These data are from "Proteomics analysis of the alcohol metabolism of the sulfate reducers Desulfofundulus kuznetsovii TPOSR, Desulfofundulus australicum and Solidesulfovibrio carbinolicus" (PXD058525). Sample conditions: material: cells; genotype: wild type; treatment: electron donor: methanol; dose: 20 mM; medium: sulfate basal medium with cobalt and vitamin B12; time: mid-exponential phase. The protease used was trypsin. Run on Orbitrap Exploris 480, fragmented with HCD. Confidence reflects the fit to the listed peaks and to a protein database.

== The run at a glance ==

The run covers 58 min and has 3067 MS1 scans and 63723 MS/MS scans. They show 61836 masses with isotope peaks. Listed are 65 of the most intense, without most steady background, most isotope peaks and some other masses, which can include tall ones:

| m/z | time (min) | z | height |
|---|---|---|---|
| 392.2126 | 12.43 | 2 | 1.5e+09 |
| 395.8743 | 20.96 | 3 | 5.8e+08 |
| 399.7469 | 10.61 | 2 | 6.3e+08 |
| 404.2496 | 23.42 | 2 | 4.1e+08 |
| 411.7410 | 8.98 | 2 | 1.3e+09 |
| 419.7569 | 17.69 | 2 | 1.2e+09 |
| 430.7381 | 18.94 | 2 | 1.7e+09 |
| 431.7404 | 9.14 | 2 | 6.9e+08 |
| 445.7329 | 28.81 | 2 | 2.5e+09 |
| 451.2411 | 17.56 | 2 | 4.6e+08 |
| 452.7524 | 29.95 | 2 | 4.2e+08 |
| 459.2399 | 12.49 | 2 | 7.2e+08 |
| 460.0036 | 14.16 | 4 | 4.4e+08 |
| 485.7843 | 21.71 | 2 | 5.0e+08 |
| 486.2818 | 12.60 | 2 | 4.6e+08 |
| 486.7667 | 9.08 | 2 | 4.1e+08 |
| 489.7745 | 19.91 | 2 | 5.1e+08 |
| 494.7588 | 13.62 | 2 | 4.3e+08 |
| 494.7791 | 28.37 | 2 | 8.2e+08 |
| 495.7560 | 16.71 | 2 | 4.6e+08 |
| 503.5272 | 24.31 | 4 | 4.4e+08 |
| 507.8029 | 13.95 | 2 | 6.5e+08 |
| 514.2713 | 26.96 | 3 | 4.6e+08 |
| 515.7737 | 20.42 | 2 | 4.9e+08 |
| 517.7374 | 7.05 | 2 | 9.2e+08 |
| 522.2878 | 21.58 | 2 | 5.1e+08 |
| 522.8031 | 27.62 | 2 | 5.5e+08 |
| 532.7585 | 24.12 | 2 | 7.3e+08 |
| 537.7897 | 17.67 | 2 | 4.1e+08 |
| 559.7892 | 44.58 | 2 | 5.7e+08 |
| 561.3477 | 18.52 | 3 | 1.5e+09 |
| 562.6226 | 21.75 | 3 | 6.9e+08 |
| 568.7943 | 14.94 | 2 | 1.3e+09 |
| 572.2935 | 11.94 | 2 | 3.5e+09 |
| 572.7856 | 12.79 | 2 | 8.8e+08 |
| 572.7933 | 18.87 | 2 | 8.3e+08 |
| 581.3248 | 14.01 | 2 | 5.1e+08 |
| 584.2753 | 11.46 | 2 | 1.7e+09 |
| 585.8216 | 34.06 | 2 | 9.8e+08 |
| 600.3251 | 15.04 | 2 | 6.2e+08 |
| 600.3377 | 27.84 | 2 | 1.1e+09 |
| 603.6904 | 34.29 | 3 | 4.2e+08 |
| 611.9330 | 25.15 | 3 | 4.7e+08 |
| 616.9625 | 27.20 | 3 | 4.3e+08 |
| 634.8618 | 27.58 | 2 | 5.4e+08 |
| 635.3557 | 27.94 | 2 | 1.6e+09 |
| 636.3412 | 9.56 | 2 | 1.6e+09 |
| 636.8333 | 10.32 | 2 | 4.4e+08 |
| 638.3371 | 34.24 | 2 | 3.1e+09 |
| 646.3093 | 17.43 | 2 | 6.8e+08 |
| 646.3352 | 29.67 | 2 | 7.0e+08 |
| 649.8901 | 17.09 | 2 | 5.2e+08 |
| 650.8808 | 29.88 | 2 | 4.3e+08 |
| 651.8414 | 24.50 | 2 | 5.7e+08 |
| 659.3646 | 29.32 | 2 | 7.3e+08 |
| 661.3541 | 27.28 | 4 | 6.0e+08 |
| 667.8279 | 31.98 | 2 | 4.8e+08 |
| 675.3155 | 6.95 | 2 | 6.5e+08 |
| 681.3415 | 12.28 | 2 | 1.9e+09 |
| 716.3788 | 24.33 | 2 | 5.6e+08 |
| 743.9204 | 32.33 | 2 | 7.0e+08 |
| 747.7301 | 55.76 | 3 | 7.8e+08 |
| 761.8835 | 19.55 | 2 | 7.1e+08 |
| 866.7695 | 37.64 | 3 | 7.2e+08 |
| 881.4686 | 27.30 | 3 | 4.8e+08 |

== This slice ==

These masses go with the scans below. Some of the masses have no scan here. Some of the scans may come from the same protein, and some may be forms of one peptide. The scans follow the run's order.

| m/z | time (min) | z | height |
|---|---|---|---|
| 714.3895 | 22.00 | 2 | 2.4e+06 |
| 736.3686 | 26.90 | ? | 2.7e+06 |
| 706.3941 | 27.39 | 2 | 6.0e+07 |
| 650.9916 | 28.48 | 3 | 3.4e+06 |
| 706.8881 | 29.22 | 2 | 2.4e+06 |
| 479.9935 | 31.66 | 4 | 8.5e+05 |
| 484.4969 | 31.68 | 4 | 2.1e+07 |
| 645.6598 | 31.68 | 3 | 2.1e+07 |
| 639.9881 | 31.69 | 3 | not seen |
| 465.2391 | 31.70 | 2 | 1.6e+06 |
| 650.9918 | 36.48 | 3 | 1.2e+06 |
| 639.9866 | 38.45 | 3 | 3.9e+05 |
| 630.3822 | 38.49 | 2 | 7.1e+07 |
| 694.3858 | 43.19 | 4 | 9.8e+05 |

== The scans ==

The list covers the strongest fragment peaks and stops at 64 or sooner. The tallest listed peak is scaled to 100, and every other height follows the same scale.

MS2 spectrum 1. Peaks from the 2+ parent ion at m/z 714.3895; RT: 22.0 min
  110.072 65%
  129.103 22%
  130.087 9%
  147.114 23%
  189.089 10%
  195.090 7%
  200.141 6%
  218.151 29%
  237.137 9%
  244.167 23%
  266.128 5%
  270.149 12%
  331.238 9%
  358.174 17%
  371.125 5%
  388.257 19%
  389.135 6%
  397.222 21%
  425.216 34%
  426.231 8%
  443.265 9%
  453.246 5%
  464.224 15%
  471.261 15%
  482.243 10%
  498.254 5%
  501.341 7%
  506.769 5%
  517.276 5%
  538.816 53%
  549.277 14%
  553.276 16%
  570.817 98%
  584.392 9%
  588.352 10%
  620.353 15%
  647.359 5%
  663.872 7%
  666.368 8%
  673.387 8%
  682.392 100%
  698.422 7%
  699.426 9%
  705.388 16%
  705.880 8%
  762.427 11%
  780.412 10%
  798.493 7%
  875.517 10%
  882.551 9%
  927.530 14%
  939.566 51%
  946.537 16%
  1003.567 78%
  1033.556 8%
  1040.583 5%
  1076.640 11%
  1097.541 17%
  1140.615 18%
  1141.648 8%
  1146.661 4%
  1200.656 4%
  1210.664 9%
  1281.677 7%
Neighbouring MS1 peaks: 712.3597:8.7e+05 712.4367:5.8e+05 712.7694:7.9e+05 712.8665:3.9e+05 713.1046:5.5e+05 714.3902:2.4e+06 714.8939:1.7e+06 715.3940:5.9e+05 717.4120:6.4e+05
Marked peaks:
* 147.114 = y1
* 218.151 = y2
* 331.238 = y3
* 388.257 = y4
* 501.341 = y5
* 762.427 = y7
* 875.517 = y8
* 946.537 = y9
* 1003.567 = y10
* 1140.615 = y11
* 570.817 = y11^2+
* 620.353 = y12^2+
* 663.872 = y13^2+
* 189.089 = b2
* 425.216 = b4
* 482.243 = b5
* 553.276 = b6
* 666.368 = b7
* 780.412 = b8
* 464.224 = b9^2+
* 1097.541 = b11
* 549.277 = b11^2+
* 1281.677 = b13
* 129.103 = y1-H2O
* 130.087 = y1-NH3
* 200.141 = y2-H2O
* 698.422 = y7-CH4SO
* 882.551 = y9-CH4SO
* 939.566 = y10-CH4SO
* 538.816 = y11-CH4SO^2+
* 588.352 = y12-CH4SO^2+
* 270.149 = b3-H2O
* 397.222 = a4
* 682.392 = p-CH4SO^2+
* 705.388 = p-H2O^2+
* 705.880 = p-NH3^2+
* 195.090 = internal HG
* 237.137 = internal VH
* 266.128 = internal HGA
* 110.072 = imm(H)
Peptide matches:
- TSVHGAINM(+15.99)LGLAK (prob. 99%)

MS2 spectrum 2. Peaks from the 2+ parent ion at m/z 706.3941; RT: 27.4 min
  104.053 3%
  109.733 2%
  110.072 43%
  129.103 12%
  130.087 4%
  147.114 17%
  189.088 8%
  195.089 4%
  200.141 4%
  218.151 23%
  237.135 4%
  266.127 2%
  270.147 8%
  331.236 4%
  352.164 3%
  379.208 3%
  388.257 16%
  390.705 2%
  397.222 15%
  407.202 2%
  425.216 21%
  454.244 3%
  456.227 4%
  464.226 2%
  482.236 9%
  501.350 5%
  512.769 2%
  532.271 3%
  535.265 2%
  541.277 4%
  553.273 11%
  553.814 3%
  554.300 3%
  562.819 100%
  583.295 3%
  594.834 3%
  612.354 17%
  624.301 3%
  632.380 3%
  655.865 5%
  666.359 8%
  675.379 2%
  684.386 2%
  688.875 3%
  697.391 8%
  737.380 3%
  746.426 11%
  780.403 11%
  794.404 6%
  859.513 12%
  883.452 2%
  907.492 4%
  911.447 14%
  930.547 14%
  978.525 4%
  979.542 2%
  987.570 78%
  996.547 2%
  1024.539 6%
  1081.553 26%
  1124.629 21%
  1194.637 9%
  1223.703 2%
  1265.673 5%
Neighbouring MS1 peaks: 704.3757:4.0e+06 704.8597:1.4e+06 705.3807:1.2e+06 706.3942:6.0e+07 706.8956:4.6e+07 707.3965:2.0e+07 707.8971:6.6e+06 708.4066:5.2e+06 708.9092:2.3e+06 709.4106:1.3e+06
Against scan 1, the neutral mass is about 15.99 Da lighter. Recurring here: that scan's b5, b6, b7, b8, y1, y2, y3 and y4. Moved by the same mass, divided by the ion's charge: that scan's b9^2+ to 456.227, b11 to 1081.553, b11^2+ to 541.277, b13 to 1265.673, y7 to 746.426.
Marked peaks:
* 147.114 = y1
* 218.151 = y2
* 331.236 = y3
* 388.257 = y4
* 632.380 = y6
* 746.426 = y7
* 859.513 = y8
* 930.547 = y9
* 987.570 = y10
* 1124.629 = y11
* 562.819 = y11^2+
* 1223.703 = y12
* 612.354 = y12^2+
* 655.865 = y13^2+
* 189.088 = b2
* 425.216 = b4
* 482.236 = b5
* 553.273 = b6
* 666.359 = b7
* 780.403 = b8
* 390.705 = b8^2+
* 911.447 = b9
* 456.227 = b9^2+
* 512.769 = b10^2+
* 1081.553 = b11
* 541.277 = b11^2+
* 1194.637 = b12
* 1265.673 = b13
* 129.103 = y1-H2O
* 130.087 = y1-NH3
* 200.141 = y2-H2O
* 554.300 = y11-NH3^2+
* 270.147 = b3-H2O
* 407.202 = b4-H2O
* 464.226 = b5-H2O
* 535.265 = b6-H2O
* 532.271 = b11-H2O^2+
* 397.222 = a4
* 454.244 = a5
* 883.452 = a9
* 697.391 = p-H2O^2+
* 195.089 = internal HG
* 237.135 = internal VH
* 266.127 = internal HGA
* 379.208 = internal HGAI
* 104.053 = imm(M)
* 110.072 = imm(H)
Peptide matches:
- TSVHGAINMLGLAK (prob. 99%)

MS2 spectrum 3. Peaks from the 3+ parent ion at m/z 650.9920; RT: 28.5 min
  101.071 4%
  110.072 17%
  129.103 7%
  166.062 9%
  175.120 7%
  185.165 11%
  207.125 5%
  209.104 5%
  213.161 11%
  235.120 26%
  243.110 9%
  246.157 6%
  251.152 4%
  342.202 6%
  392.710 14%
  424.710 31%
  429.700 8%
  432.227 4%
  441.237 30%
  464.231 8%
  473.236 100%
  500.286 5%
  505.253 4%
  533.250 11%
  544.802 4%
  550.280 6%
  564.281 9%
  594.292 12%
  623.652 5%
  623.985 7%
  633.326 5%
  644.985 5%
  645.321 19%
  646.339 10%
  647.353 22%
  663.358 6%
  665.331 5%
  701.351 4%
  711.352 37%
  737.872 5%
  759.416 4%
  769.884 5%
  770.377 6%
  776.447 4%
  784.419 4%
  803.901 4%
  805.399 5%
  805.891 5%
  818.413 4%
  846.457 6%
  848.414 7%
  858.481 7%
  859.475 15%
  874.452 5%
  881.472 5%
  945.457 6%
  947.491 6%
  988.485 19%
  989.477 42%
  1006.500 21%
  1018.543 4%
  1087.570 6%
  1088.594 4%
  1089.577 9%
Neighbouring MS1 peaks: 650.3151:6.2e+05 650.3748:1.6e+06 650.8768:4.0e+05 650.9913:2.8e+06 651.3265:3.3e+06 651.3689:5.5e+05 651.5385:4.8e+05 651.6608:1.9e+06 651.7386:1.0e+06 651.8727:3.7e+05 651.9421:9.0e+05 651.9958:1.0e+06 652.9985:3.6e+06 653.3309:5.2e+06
Marked peaks:
* 175.120 = y1
* 564.281 = y4
* 711.352 = y5
* 848.414 = y6
* 424.710 = y6^2+
* 945.457 = y7
* 473.236 = y7^2+
* 701.351 = y11^2+
* 769.884 = y12^2+
* 805.399 = y13^2+
* 243.110 = b2
* 550.280 = b5
* 663.358 = b6
* 776.447 = b7
* 1006.500 = b9
* 500.286 = y4-CH4SO
* 647.353 = y5-CH4SO
* 784.419 = y6-CH4SO
* 392.710 = y6-CH4SO^2+
* 881.472 = y7-CH4SO
* 441.237 = y7-CH4SO^2+
* 464.231 = y7-H2O^2+
* 533.250 = b5-NH3
* 646.339 = b6-NH3
* 759.416 = b7-NH3
* 874.452 = b8-NH3
* 988.485 = b9-H2O
* 989.477 = b9-NH3
* 101.071 = a1
* 644.985 = p-H2O^3+
* 645.321 = p-NH3^3+
* 207.125 = internal PH-CO
* 209.104 = internal AH
* 235.120 = internal PH
* 251.152 = internal HL
* 342.202 = internal LLD
* 110.072 = imm(H)
Peptide matches:
- QNVAHLLDDPHFELM(+15.99)R (prob. 99%)

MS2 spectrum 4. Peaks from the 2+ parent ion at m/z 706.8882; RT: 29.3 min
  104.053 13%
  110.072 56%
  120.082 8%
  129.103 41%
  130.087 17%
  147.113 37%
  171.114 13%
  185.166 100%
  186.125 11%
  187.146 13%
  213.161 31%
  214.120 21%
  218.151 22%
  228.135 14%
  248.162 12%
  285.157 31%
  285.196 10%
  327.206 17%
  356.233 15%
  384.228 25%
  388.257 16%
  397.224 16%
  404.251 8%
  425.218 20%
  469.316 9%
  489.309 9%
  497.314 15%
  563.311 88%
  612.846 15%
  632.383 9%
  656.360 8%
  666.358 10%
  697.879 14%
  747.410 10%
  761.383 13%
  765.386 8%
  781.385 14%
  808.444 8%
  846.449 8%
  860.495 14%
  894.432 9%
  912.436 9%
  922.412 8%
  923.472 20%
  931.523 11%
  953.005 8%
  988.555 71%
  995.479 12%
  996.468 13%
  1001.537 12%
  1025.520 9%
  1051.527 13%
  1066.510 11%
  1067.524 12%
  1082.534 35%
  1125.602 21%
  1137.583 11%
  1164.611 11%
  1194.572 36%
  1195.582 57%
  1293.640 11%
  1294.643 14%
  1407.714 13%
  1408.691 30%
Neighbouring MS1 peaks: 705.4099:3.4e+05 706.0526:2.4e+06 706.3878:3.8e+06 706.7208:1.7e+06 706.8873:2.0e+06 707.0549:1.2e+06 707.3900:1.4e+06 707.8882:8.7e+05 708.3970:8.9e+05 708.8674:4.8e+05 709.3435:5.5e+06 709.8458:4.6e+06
Against scan 2, this peptide measures about 0.99 Da heavier. Shared peaks include that scan's b4, b7, y1, y2, y4 and y6. Shifted by that mass: scan 2's b8 to 781.385, b9 to 912.436, b11 to 1082.534, y7 to 747.410, y8 to 860.495.
Marked peaks:
* 147.113 = y1
* 218.151 = y2
* 388.257 = y4
* 632.383 = y6
* 747.410 = y7
* 860.495 = y8
* 931.523 = y9
* 988.555 = y10
* 1125.602 = y11
* 563.311 = y11^2+
* 612.846 = y12^2+
* 656.360 = y13^2+
* 425.218 = b4
* 666.358 = b7
* 781.385 = b8
* 912.436 = b9
* 1025.520 = b10
* 1082.534 = b11
* 129.103 = y1-H2O
* 130.087 = y1-NH3
* 397.224 = a4
* 697.879 = p-H2O^2+
* 171.114 = internal LG
* 104.053 = imm(M)
* 110.072 = imm(H)
Peptide matches:
- TSVHGAIN(+0.98)MLGLAK (prob. 99%)

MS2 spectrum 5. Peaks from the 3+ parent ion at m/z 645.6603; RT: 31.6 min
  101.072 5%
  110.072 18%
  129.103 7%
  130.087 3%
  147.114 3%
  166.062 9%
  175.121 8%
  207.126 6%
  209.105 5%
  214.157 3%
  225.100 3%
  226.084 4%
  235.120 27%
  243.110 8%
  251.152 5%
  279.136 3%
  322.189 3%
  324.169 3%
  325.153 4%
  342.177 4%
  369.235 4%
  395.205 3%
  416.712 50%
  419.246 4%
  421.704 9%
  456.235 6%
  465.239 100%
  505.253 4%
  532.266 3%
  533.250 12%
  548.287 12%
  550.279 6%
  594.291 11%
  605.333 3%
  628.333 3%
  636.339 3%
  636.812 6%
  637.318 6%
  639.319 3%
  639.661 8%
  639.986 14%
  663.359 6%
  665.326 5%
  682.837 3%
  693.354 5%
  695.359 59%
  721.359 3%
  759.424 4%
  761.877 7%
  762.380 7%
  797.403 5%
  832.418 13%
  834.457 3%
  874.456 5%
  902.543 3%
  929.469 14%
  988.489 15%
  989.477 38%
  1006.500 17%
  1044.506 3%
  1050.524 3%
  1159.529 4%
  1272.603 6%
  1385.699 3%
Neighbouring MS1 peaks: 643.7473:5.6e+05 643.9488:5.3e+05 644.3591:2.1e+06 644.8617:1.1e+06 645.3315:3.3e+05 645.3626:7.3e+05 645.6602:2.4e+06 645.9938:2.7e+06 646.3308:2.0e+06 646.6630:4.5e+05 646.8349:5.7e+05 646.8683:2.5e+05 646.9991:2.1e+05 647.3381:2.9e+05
Relative to scan 3, this peptide measures about 16.00 Da lighter. The peaks in common include scan 3's b2, b5, b6, b9 and y1. Shifted by that mass, divided by the ion's charge: that scan's y4 to 548.287, y5 to 695.359, y6 to 832.418, y6^2+ to 416.712, y7 to 929.469.
Marked peaks:
* 175.121 = y1
* 419.246 = y3
* 548.287 = y4
* 695.359 = y5
* 832.418 = y6
* 416.712 = y6^2+
* 929.469 = y7
* 465.239 = y7^2+
* 1044.506 = y8
* 1159.529 = y9
* 1272.603 = y10
* 636.812 = y10^2+
* 1385.699 = y11
* 693.354 = y11^2+
* 761.877 = y12^2+
* 797.403 = y13^2+
* 243.110 = b2
* 342.177 = b3
* 550.279 = b5
* 663.359 = b6
* 1006.500 = b9
* 456.235 = y7-H2O^2+
* 225.100 = b2-H2O
* 226.084 = b2-NH3
* 324.169 = b3-H2O
* 325.153 = b3-NH3
* 395.205 = b4-H2O
* 532.266 = b5-H2O
* 533.250 = b5-NH3
* 759.424 = b7-NH3
* 874.456 = b8-NH3
* 988.489 = b9-H2O
* 989.477 = b9-NH3
* 101.072 = a1
* 639.661 = p-H2O^3+
* 639.986 = p-NH3^3+
* 207.126 = internal PH-CO
* 209.105 = internal AH
* 235.120 = internal PH
* 251.152 = internal HL
* 322.189 = internal AHL
* 110.072 = imm(H)
* 637.318 = y10^2+ isotope
* 762.380 = y12^2+ isotope
Peptide matches:
- QNVAHLLDDPHFELMR (prob. 99%)

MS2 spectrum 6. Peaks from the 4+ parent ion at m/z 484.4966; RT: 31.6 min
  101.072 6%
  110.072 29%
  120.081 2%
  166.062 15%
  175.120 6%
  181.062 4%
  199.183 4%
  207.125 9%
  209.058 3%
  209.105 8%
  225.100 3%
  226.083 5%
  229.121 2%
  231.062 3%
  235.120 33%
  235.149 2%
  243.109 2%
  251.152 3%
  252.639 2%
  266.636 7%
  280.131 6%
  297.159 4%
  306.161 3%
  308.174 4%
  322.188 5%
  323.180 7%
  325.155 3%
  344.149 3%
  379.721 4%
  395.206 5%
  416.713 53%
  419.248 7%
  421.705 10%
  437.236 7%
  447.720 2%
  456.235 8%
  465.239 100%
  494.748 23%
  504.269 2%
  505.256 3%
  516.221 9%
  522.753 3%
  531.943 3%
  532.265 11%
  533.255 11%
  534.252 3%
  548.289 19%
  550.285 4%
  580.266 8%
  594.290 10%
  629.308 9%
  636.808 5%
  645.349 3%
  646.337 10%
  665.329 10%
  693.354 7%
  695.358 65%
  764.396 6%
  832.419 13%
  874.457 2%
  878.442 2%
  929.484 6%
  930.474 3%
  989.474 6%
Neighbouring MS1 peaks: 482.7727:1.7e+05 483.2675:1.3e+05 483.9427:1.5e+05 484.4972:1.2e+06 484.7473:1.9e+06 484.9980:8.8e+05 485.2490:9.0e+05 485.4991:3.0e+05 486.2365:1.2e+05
The same neutral mass as scan 5, in a different charge state and at about the same time. The peaks in common include that scan's y3, y4, y5, y6, y6^2+, y7^2+, y10^2+ and y11^2+.
Marked peaks:
* 175.120 = y1
* 306.161 = y2
* 419.248 = y3
* 548.289 = y4
* 695.358 = y5
* 832.419 = y6
* 416.713 = y6^2+
* 465.239 = y7^2+
* 522.753 = y8^2+
* 580.266 = y9^2+
* 636.808 = y10^2+
* 693.354 = y11^2+
* 243.109 = b2
* 456.235 = y7-H2O^2+
* 225.100 = b2-H2O
* 226.083 = b2-NH3
* 325.155 = b3-NH3
* 395.206 = b4-H2O
* 532.265 = b5-H2O
* 533.255 = b5-NH3
* 266.636 = b5-H2O^2+
* 645.349 = b6-H2O
* 646.337 = b6-NH3
* 323.180 = b6-H2O^2+
* 379.721 = b7-H2O^2+
* 437.236 = b8-H2O^2+
* 989.474 = b9-NH3
* 494.748 = b9-H2O^2+
* 101.072 = a1
* 207.125 = internal PH-CO
* 209.105 = internal AH
* 229.121 = internal LD
* 231.062 = internal DD
* 235.120 = internal PH
* 251.152 = internal HL
* 308.174 = internal VAH
* 322.188 = internal AHL
* 344.149 = internal LDD
* 110.072 = imm(H)
* 120.081 = imm(F)
Peptide matches:
- QNVAHLLDDPHFELMR (prob. 99%)

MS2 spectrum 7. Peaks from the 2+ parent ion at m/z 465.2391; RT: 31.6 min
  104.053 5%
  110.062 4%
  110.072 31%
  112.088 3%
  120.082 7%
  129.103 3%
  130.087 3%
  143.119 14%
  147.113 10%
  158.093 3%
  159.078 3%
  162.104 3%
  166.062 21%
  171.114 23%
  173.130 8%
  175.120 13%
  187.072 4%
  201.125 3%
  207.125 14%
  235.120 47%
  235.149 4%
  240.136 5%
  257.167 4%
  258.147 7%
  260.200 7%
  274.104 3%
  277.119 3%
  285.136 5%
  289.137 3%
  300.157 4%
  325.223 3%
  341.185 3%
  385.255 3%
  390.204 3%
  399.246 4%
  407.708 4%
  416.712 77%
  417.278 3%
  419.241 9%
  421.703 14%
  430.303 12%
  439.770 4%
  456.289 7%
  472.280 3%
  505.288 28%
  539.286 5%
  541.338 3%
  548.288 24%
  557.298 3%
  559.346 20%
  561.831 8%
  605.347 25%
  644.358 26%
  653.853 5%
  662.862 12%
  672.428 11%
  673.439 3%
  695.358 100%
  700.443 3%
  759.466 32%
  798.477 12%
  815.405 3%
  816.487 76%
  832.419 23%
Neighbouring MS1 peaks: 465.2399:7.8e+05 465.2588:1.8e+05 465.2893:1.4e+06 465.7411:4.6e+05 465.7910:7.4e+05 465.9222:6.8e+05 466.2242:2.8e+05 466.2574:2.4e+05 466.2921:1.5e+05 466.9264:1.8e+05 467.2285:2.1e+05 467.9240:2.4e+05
Against scan 6, this peptide measures about 1005.49 Da lighter. The two peak together, so the shorter may have broken off the longer in the ion source. The peaks in common include that scan's y1, y3, y4, y5, y6 and y6^2+.
Marked peaks:
* 175.120 = y1
* 419.241 = y3
* 548.288 = y4
* 695.358 = y5
* 832.419 = y6
* 416.712 = y6^2+
* 235.120 = b2
* 158.093 = y1-NH3
* 289.137 = y2-NH3
* 407.708 = y6-H2O^2+
* 207.125 = a2
* 277.119 = internal FE
* 285.136 = internal HF
* 390.204 = internal FEL
* 104.053 = imm(M)
* 110.072 = imm(H)
* 112.088 = imm(R-NH3)
* 120.082 = imm(F)
Peptide matches:
- PHFELMR (prob. 98%)

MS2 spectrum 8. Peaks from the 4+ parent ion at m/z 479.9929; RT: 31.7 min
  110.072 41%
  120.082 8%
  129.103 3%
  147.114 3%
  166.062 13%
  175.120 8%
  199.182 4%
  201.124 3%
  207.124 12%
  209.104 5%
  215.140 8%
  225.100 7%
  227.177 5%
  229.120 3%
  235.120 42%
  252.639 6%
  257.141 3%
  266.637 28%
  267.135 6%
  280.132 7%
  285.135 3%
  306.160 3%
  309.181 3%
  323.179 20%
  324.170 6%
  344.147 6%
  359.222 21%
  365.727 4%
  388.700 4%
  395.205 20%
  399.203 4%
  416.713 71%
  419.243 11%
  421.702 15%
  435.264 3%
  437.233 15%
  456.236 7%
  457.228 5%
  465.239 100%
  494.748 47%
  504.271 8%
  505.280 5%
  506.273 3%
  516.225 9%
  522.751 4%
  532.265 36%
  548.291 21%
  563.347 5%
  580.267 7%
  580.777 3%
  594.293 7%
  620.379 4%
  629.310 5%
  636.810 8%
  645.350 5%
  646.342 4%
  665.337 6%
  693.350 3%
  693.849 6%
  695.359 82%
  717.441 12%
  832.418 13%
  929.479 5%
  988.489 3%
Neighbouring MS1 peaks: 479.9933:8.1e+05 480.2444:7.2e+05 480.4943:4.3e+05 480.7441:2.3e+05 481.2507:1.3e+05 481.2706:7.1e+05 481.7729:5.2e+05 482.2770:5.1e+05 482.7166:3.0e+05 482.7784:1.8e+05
Marked peaks: -
Peptide matches: unknown

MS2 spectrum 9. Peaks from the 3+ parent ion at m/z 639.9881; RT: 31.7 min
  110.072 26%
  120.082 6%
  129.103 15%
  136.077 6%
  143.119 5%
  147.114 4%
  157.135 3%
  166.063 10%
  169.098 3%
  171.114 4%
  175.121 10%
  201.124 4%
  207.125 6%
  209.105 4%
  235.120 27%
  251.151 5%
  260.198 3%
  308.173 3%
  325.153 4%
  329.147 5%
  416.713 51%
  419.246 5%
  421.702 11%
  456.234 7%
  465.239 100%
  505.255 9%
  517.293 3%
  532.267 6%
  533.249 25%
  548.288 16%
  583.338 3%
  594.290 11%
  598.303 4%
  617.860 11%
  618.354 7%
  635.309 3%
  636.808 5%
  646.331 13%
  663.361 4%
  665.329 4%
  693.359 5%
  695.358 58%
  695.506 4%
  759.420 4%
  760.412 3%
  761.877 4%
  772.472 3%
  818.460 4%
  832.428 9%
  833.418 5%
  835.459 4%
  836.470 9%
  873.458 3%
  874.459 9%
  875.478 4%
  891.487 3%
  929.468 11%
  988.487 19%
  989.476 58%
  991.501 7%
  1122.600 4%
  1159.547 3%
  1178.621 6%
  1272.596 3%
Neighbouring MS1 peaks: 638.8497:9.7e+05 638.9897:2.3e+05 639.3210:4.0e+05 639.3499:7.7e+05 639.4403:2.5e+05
Against scan 6, this peptide measures about 17.01 Da lighter. The peaks in common include scan 6's y3, y4, y5, y6, y6^2+, y7^2+, y10^2+ and y11^2+.
Marked peaks:
* 175.121 = y1
* 419.246 = y3
* 548.288 = y4
* 695.358 = y5
* 832.428 = y6
* 416.713 = y6^2+
* 929.468 = y7
* 465.239 = y7^2+
* 1272.596 = y10
* 636.808 = y10^2+
* 693.359 = y11^2+
* 761.877 = y12^2+
* 325.153 = b3
* 533.249 = b5
* 646.331 = b6
* 759.420 = b7
* 874.459 = b8
* 989.476 = b9
* 456.234 = y7-H2O^2+
* 505.255 = a5
* 143.119 = internal VA-CO
* 171.114 = internal VA
* 207.125 = internal PH-CO
* 209.105 = internal AH
* 235.120 = internal PH
* 251.151 = internal HL
* 308.173 = internal VAH
* 110.072 = imm(H)
* 120.082 = imm(F)
Peptide matches:
- (-17.03)-QNVAHLLDDPHFELMR (prob. 99%)

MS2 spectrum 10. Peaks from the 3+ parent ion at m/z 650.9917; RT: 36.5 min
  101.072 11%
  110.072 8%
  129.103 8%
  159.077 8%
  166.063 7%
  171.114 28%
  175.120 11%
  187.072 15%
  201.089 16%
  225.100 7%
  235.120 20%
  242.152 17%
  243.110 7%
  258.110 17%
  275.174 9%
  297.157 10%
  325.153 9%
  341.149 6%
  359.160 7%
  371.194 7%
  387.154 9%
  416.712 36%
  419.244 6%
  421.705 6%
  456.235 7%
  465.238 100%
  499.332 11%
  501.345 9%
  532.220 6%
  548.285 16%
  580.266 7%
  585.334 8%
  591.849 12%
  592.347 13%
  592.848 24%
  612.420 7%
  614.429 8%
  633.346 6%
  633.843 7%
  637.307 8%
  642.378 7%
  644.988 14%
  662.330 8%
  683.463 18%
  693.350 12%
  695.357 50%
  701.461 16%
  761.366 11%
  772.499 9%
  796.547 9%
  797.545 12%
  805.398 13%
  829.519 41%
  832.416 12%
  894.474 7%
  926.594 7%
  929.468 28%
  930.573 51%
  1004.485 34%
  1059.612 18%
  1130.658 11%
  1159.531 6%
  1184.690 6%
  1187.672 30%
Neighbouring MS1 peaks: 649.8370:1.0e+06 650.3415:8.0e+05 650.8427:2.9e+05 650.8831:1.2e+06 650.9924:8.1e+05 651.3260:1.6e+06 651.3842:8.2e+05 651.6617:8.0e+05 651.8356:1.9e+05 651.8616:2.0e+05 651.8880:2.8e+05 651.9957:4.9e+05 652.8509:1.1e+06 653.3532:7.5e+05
The same precursor as scan 3, but 8 min later. A modification may sit on another residue here, which would move the fragments between the two sites. Recurring here: that scan's b2, y1 and y13^2+.
Marked peaks:
* 175.120 = y1
* 419.244 = y3
* 548.285 = y4
* 695.357 = y5
* 832.416 = y6
* 416.712 = y6^2+
* 929.468 = y7
* 465.238 = y7^2+
* 1159.531 = y9
* 580.266 = y9^2+
* 693.350 = y11^2+
* 805.398 = y13^2+
* 243.110 = b2
* 456.235 = y7-H2O^2+
* 761.366 = y12-NH3^2+
* 225.100 = b2-H2O
* 325.153 = b3-NH3
* 662.330 = b6-NH3
* 1004.485 = b9-H2O
* 101.072 = a1
* 644.988 = p-H2O^3+
* 171.114 = internal VA
* 235.120 = internal PH
* 110.072 = imm(H)
Peptide matches:
- QNVAH(+15.99)LLDDPHFELMR (prob. 75%)
- another sequence or form (prob. 25%)

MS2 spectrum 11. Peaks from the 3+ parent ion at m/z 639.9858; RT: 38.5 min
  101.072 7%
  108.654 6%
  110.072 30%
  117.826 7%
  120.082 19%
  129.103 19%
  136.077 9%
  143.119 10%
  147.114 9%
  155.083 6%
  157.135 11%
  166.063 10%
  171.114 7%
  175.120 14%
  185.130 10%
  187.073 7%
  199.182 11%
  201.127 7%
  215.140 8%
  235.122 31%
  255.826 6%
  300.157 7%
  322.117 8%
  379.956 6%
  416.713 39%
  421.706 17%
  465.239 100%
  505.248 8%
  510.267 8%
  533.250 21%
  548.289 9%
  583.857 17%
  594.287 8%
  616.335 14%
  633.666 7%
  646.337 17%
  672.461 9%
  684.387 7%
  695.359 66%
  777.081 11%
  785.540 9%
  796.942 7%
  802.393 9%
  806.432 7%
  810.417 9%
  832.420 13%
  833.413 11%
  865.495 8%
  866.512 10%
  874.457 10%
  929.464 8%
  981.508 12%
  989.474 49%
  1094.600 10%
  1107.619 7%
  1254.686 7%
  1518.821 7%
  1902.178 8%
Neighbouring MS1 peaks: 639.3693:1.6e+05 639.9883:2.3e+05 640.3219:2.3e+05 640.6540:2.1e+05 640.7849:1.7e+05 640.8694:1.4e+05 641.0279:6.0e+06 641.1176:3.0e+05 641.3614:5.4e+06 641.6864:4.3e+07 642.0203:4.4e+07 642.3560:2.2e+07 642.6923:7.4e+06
Same precursor as scan 9, but 7 min later. Shared peaks include scan 9's b9, y1, y4, y5, y6, y6^2+, y7 and y7^2+.
Marked peaks:
* 175.120 = y1
* 548.289 = y4
* 695.359 = y5
* 832.420 = y6
* 416.713 = y6^2+
* 929.464 = y7
* 465.239 = y7^2+
* 533.250 = b5
* 646.337 = b6
* 989.474 = b9
* 143.119 = internal VA-CO
* 171.114 = internal VA
* 235.122 = internal PH
* 101.072 = imm(Q)
* 110.072 = imm(H)
* 120.082 = imm(F)
Peptide matches:
- (-17.03)-QNVAHLLDDPHFELMR (prob. 99%)

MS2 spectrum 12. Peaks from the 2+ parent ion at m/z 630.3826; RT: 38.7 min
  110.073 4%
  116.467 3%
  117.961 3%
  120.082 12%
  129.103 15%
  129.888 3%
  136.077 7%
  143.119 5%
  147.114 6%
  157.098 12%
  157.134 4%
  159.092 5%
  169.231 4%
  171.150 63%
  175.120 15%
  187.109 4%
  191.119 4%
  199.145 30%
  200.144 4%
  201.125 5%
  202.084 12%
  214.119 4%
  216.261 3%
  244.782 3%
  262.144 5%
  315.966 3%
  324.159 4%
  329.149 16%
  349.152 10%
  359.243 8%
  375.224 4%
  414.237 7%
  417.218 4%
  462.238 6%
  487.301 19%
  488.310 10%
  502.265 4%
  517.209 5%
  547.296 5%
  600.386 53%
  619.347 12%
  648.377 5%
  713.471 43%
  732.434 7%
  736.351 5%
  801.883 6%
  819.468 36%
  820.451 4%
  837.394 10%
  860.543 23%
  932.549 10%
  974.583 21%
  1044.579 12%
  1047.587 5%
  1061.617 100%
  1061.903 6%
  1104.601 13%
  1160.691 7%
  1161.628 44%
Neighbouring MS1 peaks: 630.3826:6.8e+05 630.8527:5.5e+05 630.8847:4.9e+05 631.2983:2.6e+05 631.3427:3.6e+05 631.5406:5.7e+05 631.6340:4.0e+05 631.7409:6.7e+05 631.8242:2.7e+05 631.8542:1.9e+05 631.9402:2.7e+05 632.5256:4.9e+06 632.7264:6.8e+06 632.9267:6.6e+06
Marked peaks:
* 175.120 = y1
* 359.243 = y3
* 487.301 = y4
* 600.386 = y5
* 713.471 = y6
* 860.543 = y7
* 974.583 = y8
* 1061.617 = y9
* 1160.691 = y10
* 199.145 = b2
* 547.296 = b5
* 1044.579 = y9-NH3
* 171.150 = a2
* 187.109 = internal VS
* 202.084 = internal SN
* 349.152 = internal SNF
* 462.238 = internal SNFI
* 120.082 = imm(F)
Peptide matches:
- VVSNFIIQALR (prob. 99%)
Further peaks fit a co-eluting peptide: VGGDISIMLLDK, charge 2, m/z 630.85; its peaks: y1 147.114, b2 157.098, b3 214.119, b4 329.149, y3 375.224, y4 488.310, y6 732.434, y7 819.468, y8 932.549, y9 1047.587, y10 1104.601, y11 1161.628

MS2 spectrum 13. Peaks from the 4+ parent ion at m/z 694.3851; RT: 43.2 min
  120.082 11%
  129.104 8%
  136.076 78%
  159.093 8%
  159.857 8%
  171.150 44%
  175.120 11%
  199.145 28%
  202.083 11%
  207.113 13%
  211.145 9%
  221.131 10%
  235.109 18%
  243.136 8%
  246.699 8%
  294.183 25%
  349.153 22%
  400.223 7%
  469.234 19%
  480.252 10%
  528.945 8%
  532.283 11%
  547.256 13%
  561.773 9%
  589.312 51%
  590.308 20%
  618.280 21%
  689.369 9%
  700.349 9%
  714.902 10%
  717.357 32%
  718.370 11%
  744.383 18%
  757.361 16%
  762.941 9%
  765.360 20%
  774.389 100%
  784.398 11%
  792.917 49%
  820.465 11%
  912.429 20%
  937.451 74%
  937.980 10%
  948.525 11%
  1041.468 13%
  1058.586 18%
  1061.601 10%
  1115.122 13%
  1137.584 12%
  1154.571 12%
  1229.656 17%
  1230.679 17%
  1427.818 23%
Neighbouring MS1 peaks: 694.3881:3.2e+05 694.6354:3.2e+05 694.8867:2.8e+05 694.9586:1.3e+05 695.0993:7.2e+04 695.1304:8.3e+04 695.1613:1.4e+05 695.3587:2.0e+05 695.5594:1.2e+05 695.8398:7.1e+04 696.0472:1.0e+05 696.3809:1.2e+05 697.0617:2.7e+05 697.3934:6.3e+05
Marked peaks:
* 175.120 = y1
* 532.283 = y4
* 589.312 = y5
* 717.357 = y6
* 774.389 = y7
* 937.451 = y8
* 469.234 = y8^2+
* 1137.584 = y10
* 199.145 = b2
* 400.223 = b4
* 1427.818 = b13
* 762.941 = b14^2+
* 700.349 = y6-NH3
* 757.361 = y7-NH3
* 171.150 = a2
* 202.083 = internal SN
* 211.145 = internal PL
* 349.153 = internal SNF
* 120.082 = imm(F)
* 136.076 = imm(Y)
Peptide matches:
- VVSNFIIQALRGEPLTVYGQGQQTR (prob. 90%)

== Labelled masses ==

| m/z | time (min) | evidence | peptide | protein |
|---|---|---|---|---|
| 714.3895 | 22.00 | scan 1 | TSVHGAINM(+15.99)LGLAK | UDP-glucuronate decarboxylase (A0A4P6HMN3) |
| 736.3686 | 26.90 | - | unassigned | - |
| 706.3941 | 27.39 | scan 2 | TSVHGAINMLGLAK | UDP-glucuronate decarboxylase (A0A4P6HMN3) |
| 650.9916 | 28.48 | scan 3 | QNVAHLLDDPHFELM(+15.99)R | UDP-glucuronate decarboxylase (A0A4P6HMN3) |
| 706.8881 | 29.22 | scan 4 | TSVHGAIN(+0.98)MLGLAK | UDP-glucuronate decarboxylase (A0A4P6HMN3) |
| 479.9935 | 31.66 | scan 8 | unassigned | - |
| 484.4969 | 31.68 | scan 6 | QNVAHLLDDPHFELMR | UDP-glucuronate decarboxylase (A0A4P6HMN3) |
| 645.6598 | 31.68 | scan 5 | QNVAHLLDDPHFELMR | UDP-glucuronate decarboxylase (A0A4P6HMN3) |
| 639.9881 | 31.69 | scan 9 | (-17.03)-QNVAHLLDDPHFELMR | UDP-glucuronate decarboxylase (A0A4P6HMN3) |
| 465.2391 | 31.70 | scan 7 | PHFELMR | UDP-glucuronate decarboxylase (A0A4P6HMN3) |
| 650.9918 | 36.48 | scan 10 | QNVAH(+15.99)LLDDPHFELMR (uncertain) | UDP-glucuronate decarboxylase (A0A4P6HMN3), if the peptide is right |
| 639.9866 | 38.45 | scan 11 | (-17.03)-QNVAHLLDDPHFELMR | UDP-glucuronate decarboxylase (A0A4P6HMN3) |
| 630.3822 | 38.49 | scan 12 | VVSNFIIQALR | UDP-glucuronate decarboxylase (A0A4P6HMN3) |
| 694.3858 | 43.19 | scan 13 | VVSNFIIQALRGEPLTVYGQGQQTR | UDP-glucuronate decarboxylase (A0A4P6HMN3) |

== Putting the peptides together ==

- Scans 1, 2, 3, 4, 5, 6, 7, 9, 11, 12 and 13: 5 peptides of UDP-glucuronate decarboxylase (C3Y92_03565, A0A4P6HMN3, Solidesulfovibrio carbinolicus). These scans cover residues 43-58, 94-107 and 189-213 of its 316 residues. Scan 10 may belong here too.